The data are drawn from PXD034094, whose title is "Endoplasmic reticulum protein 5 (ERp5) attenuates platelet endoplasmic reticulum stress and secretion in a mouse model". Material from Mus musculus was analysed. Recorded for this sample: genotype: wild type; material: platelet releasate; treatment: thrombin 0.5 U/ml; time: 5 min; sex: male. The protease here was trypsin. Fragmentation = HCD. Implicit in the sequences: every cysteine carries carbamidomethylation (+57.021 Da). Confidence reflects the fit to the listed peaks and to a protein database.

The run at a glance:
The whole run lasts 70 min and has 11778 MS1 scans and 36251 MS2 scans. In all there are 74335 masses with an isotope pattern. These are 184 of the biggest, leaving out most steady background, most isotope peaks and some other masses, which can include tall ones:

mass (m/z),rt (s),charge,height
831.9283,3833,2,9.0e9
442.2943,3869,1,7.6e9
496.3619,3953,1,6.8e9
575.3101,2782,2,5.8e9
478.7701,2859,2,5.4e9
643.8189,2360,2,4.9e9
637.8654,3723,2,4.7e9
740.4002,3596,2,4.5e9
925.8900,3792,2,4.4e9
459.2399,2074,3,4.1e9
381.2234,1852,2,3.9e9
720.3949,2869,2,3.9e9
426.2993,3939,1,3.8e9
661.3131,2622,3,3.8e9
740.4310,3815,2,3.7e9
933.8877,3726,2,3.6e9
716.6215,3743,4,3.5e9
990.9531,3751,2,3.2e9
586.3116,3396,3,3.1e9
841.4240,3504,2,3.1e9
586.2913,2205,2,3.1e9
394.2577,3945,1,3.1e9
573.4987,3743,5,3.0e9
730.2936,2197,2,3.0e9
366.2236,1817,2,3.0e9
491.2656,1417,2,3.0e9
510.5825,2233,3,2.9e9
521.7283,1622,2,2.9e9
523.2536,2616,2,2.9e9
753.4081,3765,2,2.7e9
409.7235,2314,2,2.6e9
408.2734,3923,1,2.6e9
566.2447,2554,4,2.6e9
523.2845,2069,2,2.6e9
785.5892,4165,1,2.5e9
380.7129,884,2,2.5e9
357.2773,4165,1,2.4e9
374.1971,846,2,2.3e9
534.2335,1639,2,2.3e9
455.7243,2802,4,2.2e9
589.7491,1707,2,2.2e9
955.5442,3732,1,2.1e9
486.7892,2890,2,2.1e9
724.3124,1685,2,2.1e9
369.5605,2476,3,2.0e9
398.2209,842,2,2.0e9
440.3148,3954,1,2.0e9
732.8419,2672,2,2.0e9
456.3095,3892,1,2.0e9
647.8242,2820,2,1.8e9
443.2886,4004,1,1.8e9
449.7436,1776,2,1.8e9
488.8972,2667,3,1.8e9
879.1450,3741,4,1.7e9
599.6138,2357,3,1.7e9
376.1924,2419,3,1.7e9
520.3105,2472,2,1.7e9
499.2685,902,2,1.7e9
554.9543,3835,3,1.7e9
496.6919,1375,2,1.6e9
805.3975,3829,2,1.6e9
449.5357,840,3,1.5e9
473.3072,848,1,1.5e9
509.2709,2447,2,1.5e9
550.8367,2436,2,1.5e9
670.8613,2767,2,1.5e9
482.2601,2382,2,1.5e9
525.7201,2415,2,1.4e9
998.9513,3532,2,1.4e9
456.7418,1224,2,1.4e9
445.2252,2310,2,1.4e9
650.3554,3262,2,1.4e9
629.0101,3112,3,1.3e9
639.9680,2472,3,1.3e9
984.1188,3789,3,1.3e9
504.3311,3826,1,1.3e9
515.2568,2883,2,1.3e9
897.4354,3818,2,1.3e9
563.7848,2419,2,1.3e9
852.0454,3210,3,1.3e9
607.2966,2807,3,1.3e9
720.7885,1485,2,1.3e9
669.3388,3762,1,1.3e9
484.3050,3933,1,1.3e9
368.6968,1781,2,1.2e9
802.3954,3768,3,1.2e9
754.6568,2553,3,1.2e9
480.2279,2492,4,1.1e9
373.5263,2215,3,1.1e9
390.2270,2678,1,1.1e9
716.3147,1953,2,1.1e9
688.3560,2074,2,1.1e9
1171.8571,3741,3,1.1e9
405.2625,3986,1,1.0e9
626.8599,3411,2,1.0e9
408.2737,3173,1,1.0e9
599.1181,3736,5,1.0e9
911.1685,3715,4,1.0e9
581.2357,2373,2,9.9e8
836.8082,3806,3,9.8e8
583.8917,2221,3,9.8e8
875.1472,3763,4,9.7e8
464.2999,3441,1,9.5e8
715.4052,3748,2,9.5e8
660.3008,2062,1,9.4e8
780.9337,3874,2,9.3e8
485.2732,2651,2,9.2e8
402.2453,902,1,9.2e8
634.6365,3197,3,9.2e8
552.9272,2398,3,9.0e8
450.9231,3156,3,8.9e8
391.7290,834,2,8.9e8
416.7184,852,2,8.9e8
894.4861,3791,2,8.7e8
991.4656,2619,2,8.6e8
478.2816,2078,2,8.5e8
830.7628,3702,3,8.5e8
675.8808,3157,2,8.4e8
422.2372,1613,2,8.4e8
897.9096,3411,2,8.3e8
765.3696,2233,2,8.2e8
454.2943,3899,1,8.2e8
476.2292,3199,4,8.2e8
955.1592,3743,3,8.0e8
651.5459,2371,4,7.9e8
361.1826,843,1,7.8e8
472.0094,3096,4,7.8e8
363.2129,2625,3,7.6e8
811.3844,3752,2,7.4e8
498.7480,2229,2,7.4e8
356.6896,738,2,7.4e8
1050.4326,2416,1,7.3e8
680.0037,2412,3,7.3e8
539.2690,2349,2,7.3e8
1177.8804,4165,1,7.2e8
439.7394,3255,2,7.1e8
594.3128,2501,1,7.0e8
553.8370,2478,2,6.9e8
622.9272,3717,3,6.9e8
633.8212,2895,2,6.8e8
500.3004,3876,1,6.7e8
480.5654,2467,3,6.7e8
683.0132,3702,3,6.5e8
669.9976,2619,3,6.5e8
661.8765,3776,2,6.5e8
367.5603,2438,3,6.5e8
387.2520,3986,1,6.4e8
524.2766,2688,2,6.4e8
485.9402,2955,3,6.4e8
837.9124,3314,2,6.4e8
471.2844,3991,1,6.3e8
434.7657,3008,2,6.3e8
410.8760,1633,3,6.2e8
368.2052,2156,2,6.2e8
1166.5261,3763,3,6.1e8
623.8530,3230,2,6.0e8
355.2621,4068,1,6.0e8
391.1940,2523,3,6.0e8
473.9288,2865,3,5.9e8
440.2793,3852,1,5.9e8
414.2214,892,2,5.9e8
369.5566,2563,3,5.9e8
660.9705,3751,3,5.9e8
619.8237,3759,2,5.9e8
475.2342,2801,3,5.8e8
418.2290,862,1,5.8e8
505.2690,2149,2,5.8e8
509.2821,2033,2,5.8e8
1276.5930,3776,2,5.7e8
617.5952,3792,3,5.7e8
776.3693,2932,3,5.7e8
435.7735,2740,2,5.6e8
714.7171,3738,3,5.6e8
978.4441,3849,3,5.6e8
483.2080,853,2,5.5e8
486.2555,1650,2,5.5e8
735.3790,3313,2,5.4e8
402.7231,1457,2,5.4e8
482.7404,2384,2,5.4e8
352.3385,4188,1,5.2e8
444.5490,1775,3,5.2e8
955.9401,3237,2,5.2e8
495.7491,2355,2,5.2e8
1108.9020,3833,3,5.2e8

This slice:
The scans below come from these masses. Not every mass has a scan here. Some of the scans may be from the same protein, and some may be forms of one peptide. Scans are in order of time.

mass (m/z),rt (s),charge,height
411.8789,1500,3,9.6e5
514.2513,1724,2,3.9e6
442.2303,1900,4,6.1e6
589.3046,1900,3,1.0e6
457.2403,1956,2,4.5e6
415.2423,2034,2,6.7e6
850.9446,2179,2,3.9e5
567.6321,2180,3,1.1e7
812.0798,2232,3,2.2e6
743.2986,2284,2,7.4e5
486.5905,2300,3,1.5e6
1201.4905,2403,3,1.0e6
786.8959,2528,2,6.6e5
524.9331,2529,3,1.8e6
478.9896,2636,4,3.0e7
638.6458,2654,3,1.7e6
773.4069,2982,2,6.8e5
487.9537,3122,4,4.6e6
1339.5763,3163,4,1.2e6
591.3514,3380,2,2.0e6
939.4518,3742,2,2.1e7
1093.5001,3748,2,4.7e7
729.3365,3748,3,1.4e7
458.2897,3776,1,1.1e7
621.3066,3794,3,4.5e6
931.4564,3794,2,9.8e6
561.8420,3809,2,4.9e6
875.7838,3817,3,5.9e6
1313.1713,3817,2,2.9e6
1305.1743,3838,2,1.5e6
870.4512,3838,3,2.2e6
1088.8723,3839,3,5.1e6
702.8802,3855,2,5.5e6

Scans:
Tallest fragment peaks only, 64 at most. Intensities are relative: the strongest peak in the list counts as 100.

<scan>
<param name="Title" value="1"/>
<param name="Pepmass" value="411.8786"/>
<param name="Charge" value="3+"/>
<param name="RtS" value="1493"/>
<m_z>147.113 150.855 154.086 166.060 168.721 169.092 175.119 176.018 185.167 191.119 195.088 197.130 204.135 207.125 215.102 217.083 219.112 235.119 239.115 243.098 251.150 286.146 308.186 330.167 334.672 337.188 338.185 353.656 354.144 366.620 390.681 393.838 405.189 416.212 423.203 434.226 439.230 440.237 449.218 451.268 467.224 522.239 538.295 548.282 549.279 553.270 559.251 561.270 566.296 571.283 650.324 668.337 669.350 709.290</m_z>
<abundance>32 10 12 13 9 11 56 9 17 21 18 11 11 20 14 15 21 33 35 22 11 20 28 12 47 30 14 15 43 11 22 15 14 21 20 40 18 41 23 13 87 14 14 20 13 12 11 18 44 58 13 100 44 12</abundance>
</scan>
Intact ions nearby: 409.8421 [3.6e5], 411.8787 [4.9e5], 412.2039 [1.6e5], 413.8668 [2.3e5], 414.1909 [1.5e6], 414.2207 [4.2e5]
Top candidate: HTN[+0.9840]LVPHGTEK (0.99)
Protein: Murinoglobulin-1 (Mug1, P28665)
Fragment assignments: 147.113 -> y1, 195.088 -> internal HG, 197.130 -> internal VP, 207.125 -> internal PH-CO, 217.083 -> internal TN[+0.9840], 235.119 -> internal PH, 239.115 -> b2, 286.146 -> y5^2, 330.167 -> internal TN[+0.9840]L, 334.672 -> y6^2, 354.144 -> b3, 416.212 -> y4-H2O, 434.226 -> y4, 439.230 -> a4, 449.218 -> b4-H2O, 467.224 -> b4, 548.282 -> b5-H2O, 553.270 -> y5-H2O, 566.296 -> b5, 571.283 -> y5, 650.324 -> y6-H2O, 668.337 -> y6

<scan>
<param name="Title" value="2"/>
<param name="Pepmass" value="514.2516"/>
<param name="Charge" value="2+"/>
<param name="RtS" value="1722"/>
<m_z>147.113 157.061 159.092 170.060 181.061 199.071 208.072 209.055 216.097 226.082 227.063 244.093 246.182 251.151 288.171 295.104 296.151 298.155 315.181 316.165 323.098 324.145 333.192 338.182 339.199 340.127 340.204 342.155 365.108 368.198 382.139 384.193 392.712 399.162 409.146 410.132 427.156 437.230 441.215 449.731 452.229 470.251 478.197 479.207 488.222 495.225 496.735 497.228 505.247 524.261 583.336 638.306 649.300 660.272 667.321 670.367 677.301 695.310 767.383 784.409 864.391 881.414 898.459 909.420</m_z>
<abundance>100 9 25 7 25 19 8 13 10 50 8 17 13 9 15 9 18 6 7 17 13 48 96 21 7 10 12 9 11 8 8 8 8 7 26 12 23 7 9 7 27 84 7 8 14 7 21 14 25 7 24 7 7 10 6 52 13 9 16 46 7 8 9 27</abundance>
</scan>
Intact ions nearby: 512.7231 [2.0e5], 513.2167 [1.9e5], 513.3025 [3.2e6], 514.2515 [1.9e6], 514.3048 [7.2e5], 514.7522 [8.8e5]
Top candidate: ENNSIHWK (0.99)
Protein: Murinoglobulin-1 (Mug1, P28665)
Fragment assignments: 147.113 -> y1, 159.092 -> immonium W, 216.097 -> a2, 226.082 -> b2-H2O, 227.063 -> b2-NH3, 244.093 -> b2, 251.151 -> internal IH, 296.151 -> internal HW-CO, 315.181 -> y2-H2O, 316.165 -> y2-NH3, 324.145 -> internal HW, 333.192 -> y2, 338.182 -> internal SIH, 340.127 -> b3-H2O, 384.193 -> y6-NH3^2, 392.712 -> y6^2, 427.156 -> b4-H2O, 437.230 -> internal IHW, 441.215 -> y7-NH3^2, 449.731 -> y7^2, 470.251 -> y3, 505.247 -> precursor-H2O^2, 524.261 -> internal SIHW, 583.336 -> y4, 670.367 -> y5, 677.301 -> b6-H2O, 695.310 -> b6, 767.383 -> y6-NH3, 784.409 -> y6, 898.459 -> y7

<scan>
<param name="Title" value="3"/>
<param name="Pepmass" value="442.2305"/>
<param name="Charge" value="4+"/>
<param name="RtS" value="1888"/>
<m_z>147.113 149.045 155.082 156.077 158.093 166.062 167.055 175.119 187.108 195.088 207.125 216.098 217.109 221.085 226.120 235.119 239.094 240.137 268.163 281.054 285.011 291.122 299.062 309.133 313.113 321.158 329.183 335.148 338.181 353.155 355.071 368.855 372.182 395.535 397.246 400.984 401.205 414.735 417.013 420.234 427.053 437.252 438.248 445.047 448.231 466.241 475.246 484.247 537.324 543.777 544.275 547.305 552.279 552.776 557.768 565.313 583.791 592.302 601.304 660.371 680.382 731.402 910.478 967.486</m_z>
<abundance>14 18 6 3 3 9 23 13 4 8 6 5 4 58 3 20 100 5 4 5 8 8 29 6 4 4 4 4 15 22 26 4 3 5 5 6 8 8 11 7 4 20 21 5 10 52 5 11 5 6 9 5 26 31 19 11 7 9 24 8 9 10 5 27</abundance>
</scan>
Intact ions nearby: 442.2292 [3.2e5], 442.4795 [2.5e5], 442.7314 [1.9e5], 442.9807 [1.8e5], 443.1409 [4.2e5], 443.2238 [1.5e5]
Top candidate: HTNLVPHGTEKDVYR (0.99)
Protein: Murinoglobulin-1 (Mug1, P28665)
Fragment assignments: 158.093 -> y1-NH3, 175.119 -> y1, 321.158 -> y2-NH3, 329.183 -> internal TNL, 335.148 -> b3-H2O, 338.181 -> y2, 353.155 -> b3, 368.855 -> y9^3, 401.205 -> y10^3, 437.252 -> y3, 438.248 -> a4, 448.231 -> b4-H2O, 466.241 -> b4, 475.246 -> y8-H2O^2, 484.247 -> y8^2, 543.777 -> b10^2, 547.305 -> b5-H2O, 552.279 -> y4, 552.776 -> y9^2, 565.313 -> b5, 592.302 -> y10-H2O^2, 601.304 -> y10^2, 680.382 -> y5, 910.478 -> y7, 967.486 -> y8

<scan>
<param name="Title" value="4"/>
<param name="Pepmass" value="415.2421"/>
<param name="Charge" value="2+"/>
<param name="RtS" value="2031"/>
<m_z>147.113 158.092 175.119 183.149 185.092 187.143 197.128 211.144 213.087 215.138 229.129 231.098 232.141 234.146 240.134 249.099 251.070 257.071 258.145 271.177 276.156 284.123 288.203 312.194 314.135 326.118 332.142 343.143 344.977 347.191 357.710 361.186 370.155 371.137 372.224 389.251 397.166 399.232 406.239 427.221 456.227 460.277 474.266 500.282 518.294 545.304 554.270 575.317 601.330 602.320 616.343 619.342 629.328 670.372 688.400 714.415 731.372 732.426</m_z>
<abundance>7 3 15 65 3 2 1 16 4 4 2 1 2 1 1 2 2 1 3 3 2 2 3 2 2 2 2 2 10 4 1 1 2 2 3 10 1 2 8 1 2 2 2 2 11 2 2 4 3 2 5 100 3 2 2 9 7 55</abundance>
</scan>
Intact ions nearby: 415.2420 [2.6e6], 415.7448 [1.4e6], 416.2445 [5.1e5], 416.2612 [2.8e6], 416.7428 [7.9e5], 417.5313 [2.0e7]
Top candidate: PLTETIR (0.99)
Protein: Murinoglobulin-1 (Mug1, P28665)
Fragment assignments: 158.092 -> y1-NH3, 175.119 -> y1, 183.149 -> a2, 187.143 -> internal LT-CO, 197.128 -> internal LT-H2O, 211.144 -> b2, 213.087 -> internal TE-H2O, 215.138 -> internal LT, 231.098 -> internal TE, 271.177 -> y2-NH3, 288.203 -> y2, 312.194 -> b3, 357.710 -> y6-H2O^2, 372.224 -> y3-NH3, 389.251 -> y3, 406.239 -> precursor-H2O^2, 500.282 -> y4-H2O, 518.294 -> y4, 601.330 -> y5-H2O, 602.320 -> y5-NH3, 619.342 -> y5, 714.415 -> y6-H2O, 732.426 -> y6

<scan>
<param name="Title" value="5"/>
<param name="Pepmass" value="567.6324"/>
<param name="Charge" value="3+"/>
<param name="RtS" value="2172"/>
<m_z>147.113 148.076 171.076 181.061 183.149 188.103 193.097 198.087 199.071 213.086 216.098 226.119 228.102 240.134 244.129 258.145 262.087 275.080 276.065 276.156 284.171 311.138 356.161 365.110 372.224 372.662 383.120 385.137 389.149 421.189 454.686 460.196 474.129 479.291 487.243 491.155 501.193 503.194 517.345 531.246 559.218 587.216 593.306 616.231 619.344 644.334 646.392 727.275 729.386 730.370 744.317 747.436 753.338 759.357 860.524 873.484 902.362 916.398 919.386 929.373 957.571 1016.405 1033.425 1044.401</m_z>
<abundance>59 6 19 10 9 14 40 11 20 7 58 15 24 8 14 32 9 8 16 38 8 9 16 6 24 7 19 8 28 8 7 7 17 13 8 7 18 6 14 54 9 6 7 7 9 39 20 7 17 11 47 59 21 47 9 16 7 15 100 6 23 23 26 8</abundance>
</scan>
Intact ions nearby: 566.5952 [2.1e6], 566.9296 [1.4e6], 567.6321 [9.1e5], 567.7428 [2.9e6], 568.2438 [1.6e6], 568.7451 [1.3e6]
Top candidate: KDPSSNDPLTETIRK (0.99)
Protein: Murinoglobulin-1 (Mug1, P28665)
Fragment assignments: 147.113 -> y1, 226.119 -> b2-H2O, 244.129 -> b2, 372.662 -> b7^2, 421.189 -> b8^2, 479.291 -> y8^2, 501.193 -> internal PSSND, 517.345 -> y4, 646.392 -> y5, 729.386 -> y13^2, 744.317 -> b7, 747.436 -> y6, 860.524 -> y7, 957.571 -> y8

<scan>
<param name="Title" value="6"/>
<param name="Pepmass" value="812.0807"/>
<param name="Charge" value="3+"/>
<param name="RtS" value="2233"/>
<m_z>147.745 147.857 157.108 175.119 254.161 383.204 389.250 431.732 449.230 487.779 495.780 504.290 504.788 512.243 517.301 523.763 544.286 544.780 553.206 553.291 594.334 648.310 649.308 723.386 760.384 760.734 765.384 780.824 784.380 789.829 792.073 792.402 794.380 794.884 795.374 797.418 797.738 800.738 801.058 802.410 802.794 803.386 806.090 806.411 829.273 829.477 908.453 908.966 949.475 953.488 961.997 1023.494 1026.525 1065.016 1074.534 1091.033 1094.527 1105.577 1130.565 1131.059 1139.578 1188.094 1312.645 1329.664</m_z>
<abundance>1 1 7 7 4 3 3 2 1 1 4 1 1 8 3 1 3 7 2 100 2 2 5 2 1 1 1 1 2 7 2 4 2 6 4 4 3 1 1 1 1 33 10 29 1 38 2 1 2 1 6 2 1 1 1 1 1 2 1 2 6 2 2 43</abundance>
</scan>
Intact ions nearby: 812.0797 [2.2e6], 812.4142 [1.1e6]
Top candidate: RPEEPPRKDPSSNDPLTETIR (0.99)
Protein: Murinoglobulin-1 (Mug1, P28665)
Fragment assignments: 157.108 -> y1-H2O, 175.119 -> y1, 254.161 -> b2, 383.204 -> b3, 389.250 -> y3, 431.732 -> b7^2, 495.780 -> b8^2, 512.243 -> b4, 544.286 -> b9-H2O^2, 544.780 -> b9-NH3^2, 553.291 -> b9^2, 594.334 -> internal PPRKD, 794.380 -> b14-H2O^2, 803.386 -> b14^2, 806.411 -> precursor-NH3^3, 829.477 -> y7, 908.453 -> b16^2, 953.488 -> y17-NH3^2, 961.997 -> y17^2, 1023.494 -> b18^2, 1026.525 -> y18^2, 1065.016 -> b19-H2O^2, 1091.033 -> y19^2, 1105.577 -> b9, 1130.565 -> b20^2, 1131.059 -> y20-NH3^2, 1139.578 -> y20^2, 1312.645 -> y12-NH3, 1329.664 -> y12

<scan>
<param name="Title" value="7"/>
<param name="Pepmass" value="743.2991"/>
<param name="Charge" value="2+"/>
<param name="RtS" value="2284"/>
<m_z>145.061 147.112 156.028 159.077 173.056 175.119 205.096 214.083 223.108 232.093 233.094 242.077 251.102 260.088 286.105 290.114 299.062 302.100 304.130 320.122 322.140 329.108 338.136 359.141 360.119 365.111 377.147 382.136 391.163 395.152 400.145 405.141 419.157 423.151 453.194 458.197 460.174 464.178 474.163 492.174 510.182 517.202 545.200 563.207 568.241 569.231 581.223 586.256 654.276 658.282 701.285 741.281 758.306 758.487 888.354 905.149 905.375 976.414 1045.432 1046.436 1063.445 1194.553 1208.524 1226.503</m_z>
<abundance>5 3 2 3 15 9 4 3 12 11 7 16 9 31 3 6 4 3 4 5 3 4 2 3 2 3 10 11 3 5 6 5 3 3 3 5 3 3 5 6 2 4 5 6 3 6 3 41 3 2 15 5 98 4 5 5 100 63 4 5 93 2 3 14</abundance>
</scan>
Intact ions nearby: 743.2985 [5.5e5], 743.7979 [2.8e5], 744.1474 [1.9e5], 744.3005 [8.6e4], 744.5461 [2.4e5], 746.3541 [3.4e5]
Top candidate: DGSYSAFGDQN[-17.0265]GER (0.40); else something else (0.60)
Protein: Murinoglobulin-1 (Mug1, P28665) (or a close relative), if the peptide is right
Fragment assignments: 145.061 -> a2, 159.077 -> internal SA, 173.056 -> b2, 175.119 -> y1, 205.096 -> internal FG, 223.108 -> internal SY-CO, 232.093 -> a3, 233.094 -> internal SY-H2O, 242.077 -> b3-H2O, 251.102 -> internal SY, 260.088 -> b3, 304.130 -> internal YSA-H2O, 320.122 -> internal FGD, 322.140 -> internal YSA, 338.136 -> internal SYS, 391.163 -> internal AFGD, 405.141 -> b4-H2O, 423.151 -> b4, 453.194 -> y8^2, 458.197 -> y4, 492.174 -> b5-H2O, 510.182 -> b5, 563.207 -> b6-H2O, 568.241 -> y5-H2O, 569.231 -> y5-NH3, 581.223 -> b6, 586.256 -> y5, 701.285 -> y6, 741.281 -> y7-NH3, 758.306 -> y7, 888.354 -> y8-NH3, 905.375 -> y8, 976.414 -> y9, 1045.432 -> y10-H2O, 1046.436 -> y10-H2O M+1, 1063.445 -> y10, 1226.503 -> y11

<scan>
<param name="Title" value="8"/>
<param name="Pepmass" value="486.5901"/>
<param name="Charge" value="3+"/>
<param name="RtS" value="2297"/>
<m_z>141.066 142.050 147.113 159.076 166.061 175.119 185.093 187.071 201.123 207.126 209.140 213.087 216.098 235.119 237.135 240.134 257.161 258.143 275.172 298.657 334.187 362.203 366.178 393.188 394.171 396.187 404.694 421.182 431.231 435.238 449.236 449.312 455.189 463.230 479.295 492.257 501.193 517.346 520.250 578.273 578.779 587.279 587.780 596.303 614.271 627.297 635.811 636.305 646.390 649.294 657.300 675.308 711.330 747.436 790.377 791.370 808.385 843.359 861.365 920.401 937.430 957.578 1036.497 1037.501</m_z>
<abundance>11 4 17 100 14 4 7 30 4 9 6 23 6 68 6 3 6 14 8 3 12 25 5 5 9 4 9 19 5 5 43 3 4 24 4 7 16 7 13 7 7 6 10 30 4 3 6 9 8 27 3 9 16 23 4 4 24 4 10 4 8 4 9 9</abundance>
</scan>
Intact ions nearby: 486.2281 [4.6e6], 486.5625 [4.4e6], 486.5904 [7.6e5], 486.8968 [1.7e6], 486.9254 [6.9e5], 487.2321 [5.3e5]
Relative to scan 5, the neutral mass is about 243.13 Da lighter. Shared peaks include scan 5's y1, y4, y5, y6, y8 and y8^2. Moved by the same mass: that scan's b7 to 501.193 (b5 here).
Top candidate: PSSNDPLTETIRK (0.75); else something else (0.25)
Protein: Murinoglobulin-1 (Mug1, P28665), if the peptide is right
Fragment assignments: 147.113 -> y1, 185.093 -> b2, 479.295 -> y8^2, 501.193 -> b5, 517.346 -> y4, 646.390 -> y5, 711.330 -> b7, 747.436 -> y6, 957.578 -> y8

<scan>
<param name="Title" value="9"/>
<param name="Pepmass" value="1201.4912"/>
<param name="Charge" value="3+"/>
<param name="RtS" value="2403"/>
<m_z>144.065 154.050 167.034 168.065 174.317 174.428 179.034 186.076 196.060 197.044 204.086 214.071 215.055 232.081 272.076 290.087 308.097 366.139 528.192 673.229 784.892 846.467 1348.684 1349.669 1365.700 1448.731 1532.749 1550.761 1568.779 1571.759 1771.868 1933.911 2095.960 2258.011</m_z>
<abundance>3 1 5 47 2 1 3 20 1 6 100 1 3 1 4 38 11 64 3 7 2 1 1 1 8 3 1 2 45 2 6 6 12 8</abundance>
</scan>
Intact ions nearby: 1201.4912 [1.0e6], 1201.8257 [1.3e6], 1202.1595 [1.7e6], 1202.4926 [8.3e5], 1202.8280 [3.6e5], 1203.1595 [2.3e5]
Top candidate: no peptide assigned

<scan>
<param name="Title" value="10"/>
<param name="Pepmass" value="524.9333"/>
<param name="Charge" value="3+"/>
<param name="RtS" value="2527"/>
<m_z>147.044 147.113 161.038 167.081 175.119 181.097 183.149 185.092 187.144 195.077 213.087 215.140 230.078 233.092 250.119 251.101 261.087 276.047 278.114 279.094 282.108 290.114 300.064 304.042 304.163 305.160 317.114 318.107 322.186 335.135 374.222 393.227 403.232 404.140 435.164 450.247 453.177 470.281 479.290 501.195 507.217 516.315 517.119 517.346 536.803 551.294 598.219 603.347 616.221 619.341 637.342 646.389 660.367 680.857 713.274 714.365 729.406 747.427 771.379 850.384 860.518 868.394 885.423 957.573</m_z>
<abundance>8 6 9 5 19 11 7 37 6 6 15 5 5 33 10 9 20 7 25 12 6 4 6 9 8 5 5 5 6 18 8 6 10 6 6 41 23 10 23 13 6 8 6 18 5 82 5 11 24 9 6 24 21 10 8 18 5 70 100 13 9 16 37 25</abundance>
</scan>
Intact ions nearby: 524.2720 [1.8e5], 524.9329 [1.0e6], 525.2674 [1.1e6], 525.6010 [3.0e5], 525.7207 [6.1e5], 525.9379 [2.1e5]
Relative to scan 5, this peptide measures about 128.10 Da lighter. The peaks in common include scan 5's y1, y4, y5, y7, y8 and y8^2. Moved by the same mass: scan 5's b7 to 616.221 (b6 here).
Top candidate: DPSSNDPLTETIRK (0.99)
Protein: Murinoglobulin-1 (Mug1, P28665)
Fragment assignments: 147.113 -> y1, 185.092 -> a2, 195.077 -> b2-H2O, 213.087 -> b2, 282.108 -> b3-H2O, 374.222 -> y6^2, 404.140 -> internal SSND, 470.281 -> y8-H2O^2, 479.290 -> y8^2, 501.195 -> b5, 517.346 -> y4, 536.803 -> y9^2, 616.221 -> b6, 637.342 -> y11^2, 646.389 -> y5, 680.857 -> y12^2, 713.274 -> b7, 860.518 -> y7, 957.573 -> y8

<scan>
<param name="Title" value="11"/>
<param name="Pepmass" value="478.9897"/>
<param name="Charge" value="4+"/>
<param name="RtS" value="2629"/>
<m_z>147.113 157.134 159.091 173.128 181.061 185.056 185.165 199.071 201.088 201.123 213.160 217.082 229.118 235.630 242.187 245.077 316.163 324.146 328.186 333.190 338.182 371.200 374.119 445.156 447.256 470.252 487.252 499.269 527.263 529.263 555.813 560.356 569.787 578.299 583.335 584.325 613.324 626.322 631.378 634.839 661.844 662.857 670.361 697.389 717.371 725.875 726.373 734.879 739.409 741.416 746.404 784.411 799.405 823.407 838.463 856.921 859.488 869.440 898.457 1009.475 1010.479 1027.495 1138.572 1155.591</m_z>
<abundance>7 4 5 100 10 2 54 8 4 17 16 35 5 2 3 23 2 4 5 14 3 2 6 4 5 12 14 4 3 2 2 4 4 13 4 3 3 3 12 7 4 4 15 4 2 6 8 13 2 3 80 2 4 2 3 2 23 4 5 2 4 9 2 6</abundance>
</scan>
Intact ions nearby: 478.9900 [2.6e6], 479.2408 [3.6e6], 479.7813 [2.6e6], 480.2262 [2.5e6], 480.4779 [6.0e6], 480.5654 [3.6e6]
Compared with scan 2, the neutral mass is about 885.44 Da heavier. The peaks in common include that scan's y1, y2, y3, y4, y5, y6 and y7.
Top candidate: SLDEEAIKENNSIHWK (0.99)
Protein: Murinoglobulin-1 (Mug1, P28665)
Fragment assignments: 147.113 -> y1, 159.091 -> immonium W, 173.128 -> a2, 201.088 -> internal EA, 201.123 -> b2, 217.082 -> internal DE-CO, 229.118 -> internal LD, 235.630 -> y3^2, 242.187 -> internal IK, 245.077 -> internal DE, 316.163 -> y2-NH3, 324.146 -> internal HW, 333.190 -> y2, 338.182 -> internal SIH, 374.119 -> internal DEE, 445.156 -> internal DEEA, 470.252 -> y3, 569.787 -> y9-NH3^2, 578.299 -> y9^2, 583.335 -> y4, 626.322 -> y10-NH3^2, 634.839 -> y10^2, 661.844 -> y11-NH3^2, 670.361 -> y5, 725.875 -> y12-H2O^2, 726.373 -> y12-NH3^2, 734.879 -> y12^2, 784.411 -> y6, 799.405 -> y13^2, 856.921 -> y14^2, 898.457 -> y7, 1009.475 -> y8-H2O, 1010.479 -> y8-NH3, 1027.495 -> y8, 1138.572 -> y9-NH3, 1155.591 -> y9
Likely interfering peptide: LVDIKGDPIPNEK (3+, m/z 479.93): 213.160 -> b2, 328.186 -> b3, 487.252 -> y4, 697.389 -> y6, 741.416 -> b7, 838.463 -> b8, 869.440 -> y8

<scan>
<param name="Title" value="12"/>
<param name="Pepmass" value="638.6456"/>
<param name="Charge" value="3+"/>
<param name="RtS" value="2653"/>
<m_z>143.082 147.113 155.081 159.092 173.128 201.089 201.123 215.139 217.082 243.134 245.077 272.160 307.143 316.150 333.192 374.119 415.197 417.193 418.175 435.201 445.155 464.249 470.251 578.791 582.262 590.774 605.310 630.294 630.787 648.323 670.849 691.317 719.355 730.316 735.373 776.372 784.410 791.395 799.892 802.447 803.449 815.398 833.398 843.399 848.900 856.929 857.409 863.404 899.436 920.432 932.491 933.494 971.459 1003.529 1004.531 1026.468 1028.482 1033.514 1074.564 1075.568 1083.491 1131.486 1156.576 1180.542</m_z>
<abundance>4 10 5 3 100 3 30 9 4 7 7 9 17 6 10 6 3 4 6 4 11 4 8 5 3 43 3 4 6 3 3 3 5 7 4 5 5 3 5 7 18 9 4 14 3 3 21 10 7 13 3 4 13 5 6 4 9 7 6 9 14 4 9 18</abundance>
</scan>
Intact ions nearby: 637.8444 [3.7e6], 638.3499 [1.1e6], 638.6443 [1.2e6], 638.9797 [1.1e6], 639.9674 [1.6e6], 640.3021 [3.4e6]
Against scan 11, this peptide measures about 0.99 Da heavier. Recurring here: that scan's b2, y1, y2, y3 and y6. Moved by the same mass, divided by the ion's charge: that scan's y7 to 899.436, y8 to 1028.482, y9 to 1156.576, y9^2 to 578.791, y12^2 to 735.373.
Top candidate: SLDEEAIKEN[+0.9840]NSIHWK (0.95)
Protein: Murinoglobulin-1 (Mug1, P28665)
Fragment assignments: 147.113 -> y1, 159.092 -> immonium W, 173.128 -> a2, 201.089 -> internal EA, 201.123 -> b2, 217.082 -> internal DE-CO, 245.077 -> internal DE, 316.150 -> b3, 333.192 -> y2, 374.119 -> internal DEE, 445.155 -> internal DEEA, 470.251 -> y3, 578.791 -> y9^2, 670.849 -> y11^2, 735.373 -> y12^2, 784.410 -> y6, 799.892 -> y13^2, 848.900 -> y14-NH3^2, 857.409 -> y14^2, 899.436 -> y7, 1028.482 -> y8, 1156.576 -> y9

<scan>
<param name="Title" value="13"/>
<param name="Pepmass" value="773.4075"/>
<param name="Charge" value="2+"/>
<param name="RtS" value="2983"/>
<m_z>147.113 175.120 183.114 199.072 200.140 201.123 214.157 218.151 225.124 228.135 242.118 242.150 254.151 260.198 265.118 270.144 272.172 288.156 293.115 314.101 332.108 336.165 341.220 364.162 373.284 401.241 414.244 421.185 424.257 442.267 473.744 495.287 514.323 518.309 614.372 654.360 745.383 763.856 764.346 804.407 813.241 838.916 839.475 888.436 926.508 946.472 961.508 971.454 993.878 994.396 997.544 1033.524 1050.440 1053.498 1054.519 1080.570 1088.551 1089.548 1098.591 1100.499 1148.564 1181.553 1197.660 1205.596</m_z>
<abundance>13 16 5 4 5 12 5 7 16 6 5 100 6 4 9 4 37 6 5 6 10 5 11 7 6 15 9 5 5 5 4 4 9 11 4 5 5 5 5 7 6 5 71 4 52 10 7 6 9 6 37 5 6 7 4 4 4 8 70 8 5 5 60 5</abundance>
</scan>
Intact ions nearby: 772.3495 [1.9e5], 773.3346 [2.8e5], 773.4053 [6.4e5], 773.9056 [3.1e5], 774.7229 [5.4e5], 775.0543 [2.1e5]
Top candidate: LQVTASP[+15.9949]QSLCGLR (0.35); else something else (0.65)
Protein: Murinoglobulin-1 (Mug1, P28665) (or a close relative), if the peptide is right
Fragment assignments: 175.120 -> y1, 214.157 -> a2, 225.124 -> b2-NH3, 242.150 -> b2, 341.220 -> b3, 424.257 -> b4-H2O, 442.267 -> b4, 473.744 -> y8^2, 495.287 -> b5-H2O, 946.472 -> y8, 1033.524 -> y9, 1205.596 -> y11

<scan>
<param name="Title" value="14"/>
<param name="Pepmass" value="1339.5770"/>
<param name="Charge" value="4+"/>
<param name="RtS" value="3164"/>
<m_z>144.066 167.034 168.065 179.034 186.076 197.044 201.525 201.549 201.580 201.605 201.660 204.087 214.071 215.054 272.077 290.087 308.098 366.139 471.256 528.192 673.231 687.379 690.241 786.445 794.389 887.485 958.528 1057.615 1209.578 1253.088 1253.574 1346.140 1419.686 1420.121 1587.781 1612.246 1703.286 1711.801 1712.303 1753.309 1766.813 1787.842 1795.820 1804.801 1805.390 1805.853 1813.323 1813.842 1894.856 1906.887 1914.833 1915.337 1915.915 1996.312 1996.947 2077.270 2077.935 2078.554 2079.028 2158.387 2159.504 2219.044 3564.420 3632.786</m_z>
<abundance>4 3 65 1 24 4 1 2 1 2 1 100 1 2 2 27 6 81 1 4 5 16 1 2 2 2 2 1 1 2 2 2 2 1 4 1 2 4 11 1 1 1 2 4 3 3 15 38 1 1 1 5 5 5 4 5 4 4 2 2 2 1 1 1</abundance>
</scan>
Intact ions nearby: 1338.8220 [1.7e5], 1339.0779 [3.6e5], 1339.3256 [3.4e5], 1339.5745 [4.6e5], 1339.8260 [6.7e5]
Top candidate: SLGNVNFSVSAEAQQSSEPCGSEVATVPETGRK carrying about 1931 Da of N-glycan of unsettled composition, taking the precursor as the M+2 isotope peak (0.90)
Protein: Murinoglobulin-1 (Mug1, P28665)
Fragment assignments: 144.066 -> HexNAc fragment, 168.065 -> HexNAc-2H2O, 186.076 -> HexNAc-H2O, 204.087 -> HexNAc, 366.139 -> HexHexNAc, 471.256 -> b5, 528.192 -> Hex2HexNAc, 687.379 -> y6, 786.445 -> y7, 794.389 -> y15^2, 887.485 -> y8, 958.528 -> y9, 1057.615 -> y10, 1209.578 -> y23^2, 1253.088 -> y24^2, 1346.140 -> y26^2, 1419.686 -> y27^2, 1587.781 -> y15, 1711.801 -> Y0^2, 1712.303 -> Y0^2 M+1, 1813.323 -> Y1^2

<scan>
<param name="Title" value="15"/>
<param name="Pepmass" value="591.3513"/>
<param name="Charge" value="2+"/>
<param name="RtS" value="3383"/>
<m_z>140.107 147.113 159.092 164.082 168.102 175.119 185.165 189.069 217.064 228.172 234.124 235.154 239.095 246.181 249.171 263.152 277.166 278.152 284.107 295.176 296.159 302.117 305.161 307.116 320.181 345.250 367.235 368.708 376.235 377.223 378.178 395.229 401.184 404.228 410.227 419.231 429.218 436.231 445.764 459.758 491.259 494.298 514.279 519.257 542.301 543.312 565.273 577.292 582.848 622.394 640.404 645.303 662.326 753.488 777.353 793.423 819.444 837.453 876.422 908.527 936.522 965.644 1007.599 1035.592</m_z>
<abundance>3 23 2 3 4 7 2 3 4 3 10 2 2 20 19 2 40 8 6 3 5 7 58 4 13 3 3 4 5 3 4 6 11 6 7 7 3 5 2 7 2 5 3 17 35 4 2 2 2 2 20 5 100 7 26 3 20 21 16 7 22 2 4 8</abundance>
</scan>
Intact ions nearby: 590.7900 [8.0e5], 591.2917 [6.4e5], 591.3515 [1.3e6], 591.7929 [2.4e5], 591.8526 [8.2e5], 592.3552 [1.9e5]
Top candidate: M[+15.9949]S[-18.0106]LVLPPTVVK (0.90)
Protein: Murinoglobulin-1 (Mug1, P28665) (or a close relative)
Fragment assignments: 147.113 -> y1, 189.069 -> a2, 217.064 -> b2, 228.172 -> y2-H2O, 246.181 -> y2, 278.152 -> internal PPT-H2O, 296.159 -> internal PPT, 345.250 -> y3, 395.229 -> internal PPTV, 429.218 -> b4, 494.298 -> internal PPTVV, 542.301 -> b5, 622.394 -> y6-H2O, 640.404 -> y6, 753.488 -> y7, 819.444 -> b8-H2O, 837.453 -> b8, 908.527 -> a9, 936.522 -> b9, 965.644 -> y9, 1007.599 -> a10, 1035.592 -> b10

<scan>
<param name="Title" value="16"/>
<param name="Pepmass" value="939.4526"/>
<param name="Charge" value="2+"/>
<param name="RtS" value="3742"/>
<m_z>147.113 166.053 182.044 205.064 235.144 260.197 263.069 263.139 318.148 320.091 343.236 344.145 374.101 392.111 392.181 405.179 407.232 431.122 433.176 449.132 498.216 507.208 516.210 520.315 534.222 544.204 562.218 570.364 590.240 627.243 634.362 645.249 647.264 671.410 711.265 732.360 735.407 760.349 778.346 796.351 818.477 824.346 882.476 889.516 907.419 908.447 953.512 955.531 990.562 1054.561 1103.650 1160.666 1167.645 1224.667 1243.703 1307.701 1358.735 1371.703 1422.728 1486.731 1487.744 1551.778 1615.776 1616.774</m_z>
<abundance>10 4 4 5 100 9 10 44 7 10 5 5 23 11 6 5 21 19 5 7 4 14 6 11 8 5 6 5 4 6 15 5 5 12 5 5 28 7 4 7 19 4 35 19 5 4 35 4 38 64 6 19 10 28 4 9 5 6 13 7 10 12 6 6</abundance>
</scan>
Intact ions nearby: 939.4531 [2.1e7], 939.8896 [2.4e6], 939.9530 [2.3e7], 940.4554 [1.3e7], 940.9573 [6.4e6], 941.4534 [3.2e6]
Top candidate: YVEDM[+15.9949]GLTAFTNLM[+15.9949]IK (0.99)
Protein: Murinoglobulin-1 (Mug1, P28665)
Fragment assignments: 147.113 -> y1, 205.064 -> internal M[+15.9949]G, 235.144 -> a2, 260.197 -> y2, 263.069 -> internal DM[+15.9949], 263.139 -> b2, 318.148 -> internal M[+15.9949]GL, 320.091 -> internal DM[+15.9949]G, 343.236 -> y3-CH4SO, 344.145 -> internal VED, 374.101 -> internal EDM[+15.9949]-H2O, 392.111 -> internal EDM[+15.9949], 392.181 -> b3, 407.232 -> y3, 433.176 -> internal DM[+15.9949]GL, 449.132 -> internal EDM[+15.9949]G, 507.208 -> b4, 520.315 -> y4, 570.364 -> y5-CH4SO, 634.362 -> y5, 647.264 -> b6-CH4SO, 671.410 -> y6-CH4SO, 711.265 -> b6, 735.407 -> y6, 760.349 -> b7-CH4SO, 796.351 -> a7, 818.477 -> y7-CH4SO, 824.346 -> b7, 882.476 -> y7, 889.516 -> y8-CH4SO, 953.512 -> y8, 990.562 -> y9-CH4SO, 1054.561 -> y9, 1103.650 -> y10-CH4SO, 1160.666 -> y11-CH4SO, 1167.645 -> y10, 1224.667 -> y11, 1307.701 -> y12-CH4SO, 1371.703 -> y12, 1422.728 -> y13-CH4SO, 1486.731 -> y13, 1487.744 -> y13 M+1, 1551.778 -> y14-CH4SO, 1615.776 -> y14, 1616.774 -> y14 M+1

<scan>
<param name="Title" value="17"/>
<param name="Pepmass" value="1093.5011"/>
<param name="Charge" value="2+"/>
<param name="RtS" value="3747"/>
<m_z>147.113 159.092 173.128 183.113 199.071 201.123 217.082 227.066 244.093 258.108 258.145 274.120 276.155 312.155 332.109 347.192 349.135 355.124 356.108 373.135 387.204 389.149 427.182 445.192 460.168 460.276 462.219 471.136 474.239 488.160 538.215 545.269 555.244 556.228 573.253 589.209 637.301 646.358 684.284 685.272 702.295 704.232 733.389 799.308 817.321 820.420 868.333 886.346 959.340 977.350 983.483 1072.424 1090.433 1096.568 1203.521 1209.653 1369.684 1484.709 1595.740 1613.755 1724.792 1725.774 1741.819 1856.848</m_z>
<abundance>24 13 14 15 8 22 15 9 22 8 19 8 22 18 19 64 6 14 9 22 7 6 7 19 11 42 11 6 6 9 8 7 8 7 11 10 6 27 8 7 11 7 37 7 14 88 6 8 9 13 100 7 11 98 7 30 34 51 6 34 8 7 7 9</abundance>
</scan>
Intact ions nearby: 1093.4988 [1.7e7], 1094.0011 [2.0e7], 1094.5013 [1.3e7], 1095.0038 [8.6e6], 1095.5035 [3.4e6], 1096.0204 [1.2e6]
Top candidate: LSEDQEDCILYSSWLAEK (0.99)
Protein: Murinoglobulin-1 (Mug1, P28665)
Fragment assignments: 147.113 -> y1, 159.092 -> immonium W, 173.128 -> a2, 183.113 -> b2-H2O, 199.071 -> internal SE-H2O, 201.123 -> b2, 217.082 -> internal SE, 244.093 -> internal DQ, 258.108 -> internal QE, 258.145 -> y2-H2O, 274.120 -> internal CI, 276.155 -> y2, 312.155 -> b3-H2O, 332.109 -> internal SED, 347.192 -> y3, 355.124 -> internal EDQ-H2O, 373.135 -> internal EDQ, 387.204 -> internal CIL, 389.149 -> internal DCI, 427.182 -> b4-H2O, 445.192 -> b4, 460.168 -> internal SEDQ, 460.276 -> y4, 488.160 -> internal DQED, 555.244 -> b5-H2O, 556.228 -> b5-NH3, 573.253 -> b5, 646.358 -> y5, 684.284 -> b6-H2O, 685.272 -> b6-NH3, 702.295 -> b6, 733.389 -> y6, 799.308 -> b7-H2O, 817.321 -> b7, 820.420 -> y7, 959.340 -> b8-H2O, 977.350 -> b8, 983.483 -> y8, 1072.424 -> b9-H2O, 1090.433 -> b9, 1096.568 -> y9, 1203.521 -> b10, 1209.653 -> y10, 1369.684 -> y11, 1484.709 -> y12, 1595.740 -> y13-H2O, 1613.755 -> y13, 1724.792 -> y14-NH3, 1741.819 -> y14, 1856.848 -> y15

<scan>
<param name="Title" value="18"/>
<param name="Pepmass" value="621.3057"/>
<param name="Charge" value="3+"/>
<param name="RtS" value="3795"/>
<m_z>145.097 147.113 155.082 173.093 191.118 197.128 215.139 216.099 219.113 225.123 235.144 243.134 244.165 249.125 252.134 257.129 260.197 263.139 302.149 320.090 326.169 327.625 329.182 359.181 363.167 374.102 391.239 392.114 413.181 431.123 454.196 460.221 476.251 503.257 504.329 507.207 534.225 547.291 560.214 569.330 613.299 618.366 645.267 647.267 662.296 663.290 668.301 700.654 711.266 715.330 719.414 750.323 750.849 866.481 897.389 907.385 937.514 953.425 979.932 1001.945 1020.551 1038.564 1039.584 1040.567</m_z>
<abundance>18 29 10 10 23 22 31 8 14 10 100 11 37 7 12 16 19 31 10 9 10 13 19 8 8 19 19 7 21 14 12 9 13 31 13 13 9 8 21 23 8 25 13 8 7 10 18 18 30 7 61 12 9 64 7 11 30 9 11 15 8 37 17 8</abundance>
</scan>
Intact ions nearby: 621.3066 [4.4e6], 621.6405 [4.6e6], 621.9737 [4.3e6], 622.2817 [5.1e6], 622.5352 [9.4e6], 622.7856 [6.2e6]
Relative to scan 16, this peptide measures about 16.00 Da lighter. Recurring here: scan 16's b2, b4, b6, y1 and y2. Moved by the same mass: that scan's y3 to 391.239, y5 to 618.366, y6 to 719.414, y7 to 866.481, y8 to 937.514.
Top candidate: YVEDM[+15.9949]GLTAFTNLMIK (0.99)
Protein: Murinoglobulin-1 (Mug1, P28665)
Fragment assignments: 145.097 -> internal TA-CO, 147.113 -> y1, 155.082 -> internal TA-H2O, 173.093 -> internal TA, 191.118 -> internal AF-CO, 197.128 -> internal LT-H2O, 215.139 -> internal LT, 216.099 -> internal TN, 219.113 -> internal AF, 235.144 -> a2, 249.125 -> internal FT, 260.197 -> y2, 263.139 -> b2, 320.090 -> internal DM[+15.9949]G, 329.182 -> internal TNL, 363.167 -> internal FTN, 374.102 -> internal EDM[+15.9949]-H2O, 391.239 -> y3, 392.114 -> internal EDM[+15.9949], 460.221 -> internal TNLM, 476.251 -> internal FTNL, 507.207 -> b4, 618.366 -> y5, 647.267 -> b6-CH4SO, 711.266 -> b6, 719.414 -> y6, 866.481 -> y7, 907.385 -> b8-H2O, 937.514 -> y8, 1020.551 -> y9-H2O, 1038.564 -> y9

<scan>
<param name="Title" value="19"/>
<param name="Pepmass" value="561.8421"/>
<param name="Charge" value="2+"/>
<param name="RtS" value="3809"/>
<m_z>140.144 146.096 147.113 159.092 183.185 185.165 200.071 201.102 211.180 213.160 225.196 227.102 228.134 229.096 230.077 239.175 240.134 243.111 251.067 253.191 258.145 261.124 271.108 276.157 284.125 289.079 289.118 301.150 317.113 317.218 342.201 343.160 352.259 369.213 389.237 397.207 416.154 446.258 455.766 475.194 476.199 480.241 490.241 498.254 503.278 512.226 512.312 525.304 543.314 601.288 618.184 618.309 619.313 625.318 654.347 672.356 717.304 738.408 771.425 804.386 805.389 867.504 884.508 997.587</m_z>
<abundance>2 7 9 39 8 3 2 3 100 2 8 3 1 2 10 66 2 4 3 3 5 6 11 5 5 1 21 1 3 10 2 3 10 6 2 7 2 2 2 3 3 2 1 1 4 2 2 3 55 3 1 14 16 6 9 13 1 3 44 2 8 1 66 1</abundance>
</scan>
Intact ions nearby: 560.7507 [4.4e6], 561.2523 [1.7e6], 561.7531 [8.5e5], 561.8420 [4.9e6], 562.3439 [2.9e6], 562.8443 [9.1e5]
Top candidate: [+26.0157]-VLIVEPEGIK (0.85); else something else (0.15)
Protein: Murinoglobulin-1 (Mug1, P28665) (or a close relative)
Fragment assignments: 147.113 -> y1, 185.165 -> internal IV-CO, 211.180 -> a2, 213.160 -> internal IV, 227.102 -> internal EP, 239.175 -> b2, 284.125 -> internal PEG, 317.218 -> y3, 342.201 -> internal IVE, 352.259 -> b3, 397.207 -> internal PEGI, 446.258 -> y4, 525.304 -> y5-H2O, 543.314 -> y5, 654.347 -> y6-H2O, 672.356 -> y6, 771.425 -> y7, 884.508 -> y8, 997.587 -> y9

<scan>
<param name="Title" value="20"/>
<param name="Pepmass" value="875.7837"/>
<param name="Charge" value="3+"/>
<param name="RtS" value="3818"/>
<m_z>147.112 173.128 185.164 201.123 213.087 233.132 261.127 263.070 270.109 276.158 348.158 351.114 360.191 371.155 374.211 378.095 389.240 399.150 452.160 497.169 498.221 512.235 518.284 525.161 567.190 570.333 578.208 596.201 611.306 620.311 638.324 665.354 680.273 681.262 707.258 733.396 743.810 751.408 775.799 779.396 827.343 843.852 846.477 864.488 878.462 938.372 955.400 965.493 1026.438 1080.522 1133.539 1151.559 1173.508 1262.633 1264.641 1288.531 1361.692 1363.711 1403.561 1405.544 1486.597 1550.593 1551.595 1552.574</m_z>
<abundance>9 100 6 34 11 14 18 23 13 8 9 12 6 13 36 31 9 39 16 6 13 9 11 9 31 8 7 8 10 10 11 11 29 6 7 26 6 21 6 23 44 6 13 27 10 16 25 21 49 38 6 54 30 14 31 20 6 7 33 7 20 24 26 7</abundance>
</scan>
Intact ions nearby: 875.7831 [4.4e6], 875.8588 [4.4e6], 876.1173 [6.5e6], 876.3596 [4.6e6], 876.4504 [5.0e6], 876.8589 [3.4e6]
Top candidate: M[+15.9949]LIYTILPDGEVIADSVNFEIEK (0.99)
Protein: Murinoglobulin-1 (Mug1, P28665) (or a close relative)
Fragment assignments: 147.112 -> y1, 233.132 -> a2, 261.127 -> b2, 270.109 -> internal PDG, 276.158 -> y2, 374.211 -> b3, 389.240 -> y3, 399.150 -> internal PDGE, 498.221 -> internal PDGEV, 518.284 -> y4, 611.306 -> internal PDGEVI, 620.311 -> b5-H2O, 638.324 -> b5, 665.354 -> y5, 733.396 -> b6-H2O, 751.408 -> b6, 779.396 -> y6, 846.477 -> b7-H2O, 864.488 -> b7, 878.462 -> y7, 965.493 -> y8, 1080.522 -> y9, 1133.539 -> y10-H2O, 1151.559 -> y10, 1262.633 -> b11, 1264.641 -> y11, 1361.692 -> b12, 1363.711 -> y12

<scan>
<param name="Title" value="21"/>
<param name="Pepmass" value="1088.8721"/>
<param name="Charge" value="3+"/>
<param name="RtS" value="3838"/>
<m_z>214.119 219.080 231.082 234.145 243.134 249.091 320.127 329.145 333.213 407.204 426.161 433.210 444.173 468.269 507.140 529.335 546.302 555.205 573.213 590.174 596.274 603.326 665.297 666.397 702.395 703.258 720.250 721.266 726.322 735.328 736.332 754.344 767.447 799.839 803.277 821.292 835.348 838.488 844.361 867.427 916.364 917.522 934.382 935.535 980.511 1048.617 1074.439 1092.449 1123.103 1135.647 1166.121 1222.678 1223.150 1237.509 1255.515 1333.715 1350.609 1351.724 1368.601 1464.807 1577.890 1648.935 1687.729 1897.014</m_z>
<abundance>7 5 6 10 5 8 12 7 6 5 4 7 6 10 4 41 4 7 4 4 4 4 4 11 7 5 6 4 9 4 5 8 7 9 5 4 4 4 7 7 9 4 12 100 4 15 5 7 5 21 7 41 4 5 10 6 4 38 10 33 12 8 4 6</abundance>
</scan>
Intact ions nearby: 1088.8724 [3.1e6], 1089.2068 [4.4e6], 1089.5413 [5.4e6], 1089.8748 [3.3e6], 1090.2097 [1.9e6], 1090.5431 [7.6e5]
Top candidate: GGVDDEM[+15.9949]TLSAYITM[+15.9949]ALLESSLPATHPVVSK (0.99)
Protein: Murinoglobulin-1 (Mug1, P28665)
Fragment assignments: 214.119 -> b3, 219.080 -> internal M[+15.9949]A, 231.082 -> internal M[+15.9949]T-H2O, 234.145 -> y2, 243.134 -> internal LE, 249.091 -> internal M[+15.9949]T, 320.127 -> internal TM[+15.9949]A, 329.145 -> b4, 333.213 -> y3, 407.204 -> internal PATH, 426.161 -> b5-H2O, 433.210 -> internal ITM[+15.9949]A, 444.173 -> b5, 468.269 -> y9^2, 507.140 -> internal DDEM[+15.9949], 529.335 -> y5, 555.205 -> b6-H2O, 573.213 -> b6, 603.326 -> y12-NH3^2, 666.397 -> y6, 720.250 -> b7, 767.447 -> y7, 821.292 -> b8, 916.364 -> b9-H2O, 917.522 -> y9-H2O, 934.382 -> b9, 935.535 -> y9, 1048.617 -> y10, 1074.439 -> b11-H2O, 1092.449 -> b11, 1135.647 -> y11, 1166.121 -> y22^2, 1222.678 -> y12, 1237.509 -> b12-H2O, 1255.515 -> b12, 1333.715 -> y13-H2O, 1351.724 -> y13, 1368.601 -> b13, 1464.807 -> y14, 1577.890 -> y15, 1648.935 -> y16, 1687.729 -> b16, 1897.014 -> y18

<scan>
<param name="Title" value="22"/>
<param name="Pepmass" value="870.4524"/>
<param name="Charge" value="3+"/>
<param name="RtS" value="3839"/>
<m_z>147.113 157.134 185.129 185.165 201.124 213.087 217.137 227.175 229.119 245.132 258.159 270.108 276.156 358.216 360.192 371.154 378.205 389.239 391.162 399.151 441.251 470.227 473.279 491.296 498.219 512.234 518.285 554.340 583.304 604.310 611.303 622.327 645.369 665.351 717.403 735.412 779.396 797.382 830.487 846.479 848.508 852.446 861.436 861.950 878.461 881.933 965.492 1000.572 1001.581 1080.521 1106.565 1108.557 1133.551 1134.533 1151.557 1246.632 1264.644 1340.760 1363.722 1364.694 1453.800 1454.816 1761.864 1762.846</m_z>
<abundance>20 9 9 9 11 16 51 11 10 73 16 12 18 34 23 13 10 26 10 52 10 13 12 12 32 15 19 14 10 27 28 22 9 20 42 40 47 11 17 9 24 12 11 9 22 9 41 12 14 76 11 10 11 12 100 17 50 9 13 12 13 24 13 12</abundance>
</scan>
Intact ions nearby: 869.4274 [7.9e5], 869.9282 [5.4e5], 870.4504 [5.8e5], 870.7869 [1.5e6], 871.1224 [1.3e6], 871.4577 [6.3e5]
Compared with scan 20, the neutral mass is about 15.99 Da lighter. Shared peaks include scan 20's y5, y6, y7, y8, y9, y10, y11 and y12. Shifted by that mass: scan 20's b2 to 245.132, b3 to 358.216, b5 to 622.327, b6 to 735.412, b11 to 1246.632.
Top candidate: MLIYTILPDGEVIADSVNFEIEK (0.99)
Protein: Murinoglobulin-1 (Mug1, P28665) (or a close relative)
Fragment assignments: 147.113 -> y1, 157.134 -> internal IA-CO, 185.129 -> internal IA, 201.124 -> internal EV-CO, 213.087 -> internal PD, 217.137 -> a2, 227.175 -> internal LI, 229.119 -> internal EV, 245.132 -> b2, 270.108 -> internal PDG, 276.156 -> y2, 358.216 -> b3, 360.192 -> internal IYT-H2O, 378.205 -> internal IYT, 389.239 -> y3, 391.162 -> internal NFE, 399.151 -> internal PDGE, 498.219 -> internal PDGEV, 518.285 -> y4, 611.303 -> internal PDGEVI, 622.327 -> b5, 665.351 -> y5, 717.403 -> b6-H2O, 735.412 -> b6, 779.396 -> y6, 830.487 -> b7-H2O, 861.436 -> y7-NH3, 878.461 -> y7, 965.492 -> y8, 1080.521 -> y9, 1133.551 -> y10-H2O, 1134.533 -> y10-NH3, 1151.557 -> y10, 1246.632 -> b11, 1264.644 -> y11, 1363.722 -> y12, 1761.864 -> y16

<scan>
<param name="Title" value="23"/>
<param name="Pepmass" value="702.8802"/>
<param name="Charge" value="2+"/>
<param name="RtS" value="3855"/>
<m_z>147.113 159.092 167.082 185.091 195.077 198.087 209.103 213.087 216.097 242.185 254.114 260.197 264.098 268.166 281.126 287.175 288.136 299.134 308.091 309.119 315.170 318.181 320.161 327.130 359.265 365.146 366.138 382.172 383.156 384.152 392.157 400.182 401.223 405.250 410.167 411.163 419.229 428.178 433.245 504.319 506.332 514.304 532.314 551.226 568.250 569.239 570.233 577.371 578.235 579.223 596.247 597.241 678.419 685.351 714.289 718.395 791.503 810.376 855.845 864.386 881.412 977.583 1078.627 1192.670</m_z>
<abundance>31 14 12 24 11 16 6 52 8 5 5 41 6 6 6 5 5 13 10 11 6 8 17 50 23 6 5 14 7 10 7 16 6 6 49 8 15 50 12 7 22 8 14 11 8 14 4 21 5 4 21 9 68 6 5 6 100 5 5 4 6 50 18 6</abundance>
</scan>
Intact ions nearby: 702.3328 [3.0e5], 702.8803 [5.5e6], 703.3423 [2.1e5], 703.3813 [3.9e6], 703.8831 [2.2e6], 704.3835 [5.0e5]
Top candidate: [+26.0157]-EGNTWLTAFVLK (0.90)
Protein: Murinoglobulin-1 (Mug1, P28665) (or a close relative)
Fragment assignments: 147.113 -> y1, 159.092 -> immonium W, 185.091 -> a2, 195.077 -> b2-H2O, 198.087 -> internal NT-H2O, 213.087 -> b2, 216.097 -> internal NT, 242.185 -> y2-H2O, 260.197 -> y2, 288.136 -> internal TW, 299.134 -> a3, 309.119 -> b3-H2O, 318.181 -> internal AFV, 320.161 -> internal TAF, 327.130 -> b3, 359.265 -> y3, 400.182 -> a4, 410.167 -> b4-H2O, 419.229 -> internal TAFV, 428.178 -> b4, 433.245 -> internal LTAF, 506.332 -> y4, 577.371 -> y5, 596.247 -> b5-H2O, 678.419 -> y6, 791.503 -> y7, 810.376 -> b7-H2O, 881.412 -> b8-H2O, 977.583 -> y8, 1078.627 -> y9, 1192.670 -> y10

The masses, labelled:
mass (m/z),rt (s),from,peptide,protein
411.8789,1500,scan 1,HTN[+0.9840]LVPHGTEK,Mug1
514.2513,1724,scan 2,ENNSIHWK,Mug1
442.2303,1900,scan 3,HTNLVPHGTEKDVYR,Mug1
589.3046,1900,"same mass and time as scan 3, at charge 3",HTNLVPHGTEKDVYR,Mug1
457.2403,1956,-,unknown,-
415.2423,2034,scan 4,PLTETIR,Mug1
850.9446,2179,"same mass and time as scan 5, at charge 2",KDPSSNDPLTETIRK,Mug1
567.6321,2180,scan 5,KDPSSNDPLTETIRK,Mug1
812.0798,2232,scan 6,RPEEPPRKDPSSNDPLTETIR,Mug1
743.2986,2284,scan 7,DGSYSAFGDQN[-17.0265]GER (only a guess),"Mug1 (or a close relative), if the peptide is right"
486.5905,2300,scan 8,PSSNDPLTETIRK (uncertain),"Mug1, if the peptide is right"
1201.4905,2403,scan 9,unknown,-
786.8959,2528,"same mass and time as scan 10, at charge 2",DPSSNDPLTETIRK,Mug1
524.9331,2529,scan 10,DPSSNDPLTETIRK,Mug1
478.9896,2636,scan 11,SLDEEAIKENNSIHWK,Mug1
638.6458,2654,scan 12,SLDEEAIKEN[+0.9840]NSIHWK,Mug1
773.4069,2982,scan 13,LQVTASP[+15.9949]QSLCGLR (only a guess),"Mug1 (or a close relative), if the peptide is right"
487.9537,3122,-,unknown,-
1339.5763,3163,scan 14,"SLGNVNFSVSAEAQQSSEPCGSEVATVPETGRK plus an N-glycan near 1931 Da; its composition is open, taking the precursor as the M+2 isotope peak",Mug1
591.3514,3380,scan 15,M[+15.9949]S[-18.0106]LVLPPTVVK,Mug1 (or a close relative)
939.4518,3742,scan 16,YVEDM[+15.9949]GLTAFTNLM[+15.9949]IK,Mug1
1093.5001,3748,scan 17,LSEDQEDCILYSSWLAEK,Mug1
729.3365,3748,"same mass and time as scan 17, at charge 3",LSEDQEDCILYSSWLAEK,Mug1
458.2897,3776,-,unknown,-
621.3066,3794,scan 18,YVEDM[+15.9949]GLTAFTNLMIK,Mug1
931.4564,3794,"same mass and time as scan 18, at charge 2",YVEDM[+15.9949]GLTAFTNLMIK,Mug1
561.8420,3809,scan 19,[+26.0157]-VLIVEPEGIK,Mug1 (or a close relative)
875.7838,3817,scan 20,M[+15.9949]LIYTILPDGEVIADSVNFEIEK,Mug1 (or a close relative)
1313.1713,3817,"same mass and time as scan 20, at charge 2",M[+15.9949]LIYTILPDGEVIADSVNFEIEK,Mug1 (or a close relative)
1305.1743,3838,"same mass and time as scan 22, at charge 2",MLIYTILPDGEVIADSVNFEIEK,Mug1 (or a close relative)
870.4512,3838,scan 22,MLIYTILPDGEVIADSVNFEIEK,Mug1 (or a close relative)
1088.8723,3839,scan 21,GGVDDEM[+15.9949]TLSAYITM[+15.9949]ALLESSLPATHPVVSK,Mug1
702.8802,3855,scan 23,[+26.0157]-EGNTWLTAFVLK,Mug1 (or a close relative)

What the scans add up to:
- Scans 1, 2, 3, 4, 5, 6, 10, 11, 12, 14, 15, 16, 17, 18, 19, 20, 21, 22 and 23: 16 peptides of Murinoglobulin-1 (Mug1, P28665). These scans cover residues 532-554, 627-675, 714-735, 866-898, 904-913, 933-943, 1038-1049, 1095-1125 and 1171-1186 of its 1476 residues. 4 of the peptides could also come from a close relative. Scans 7, 8 and 13 may belong here too.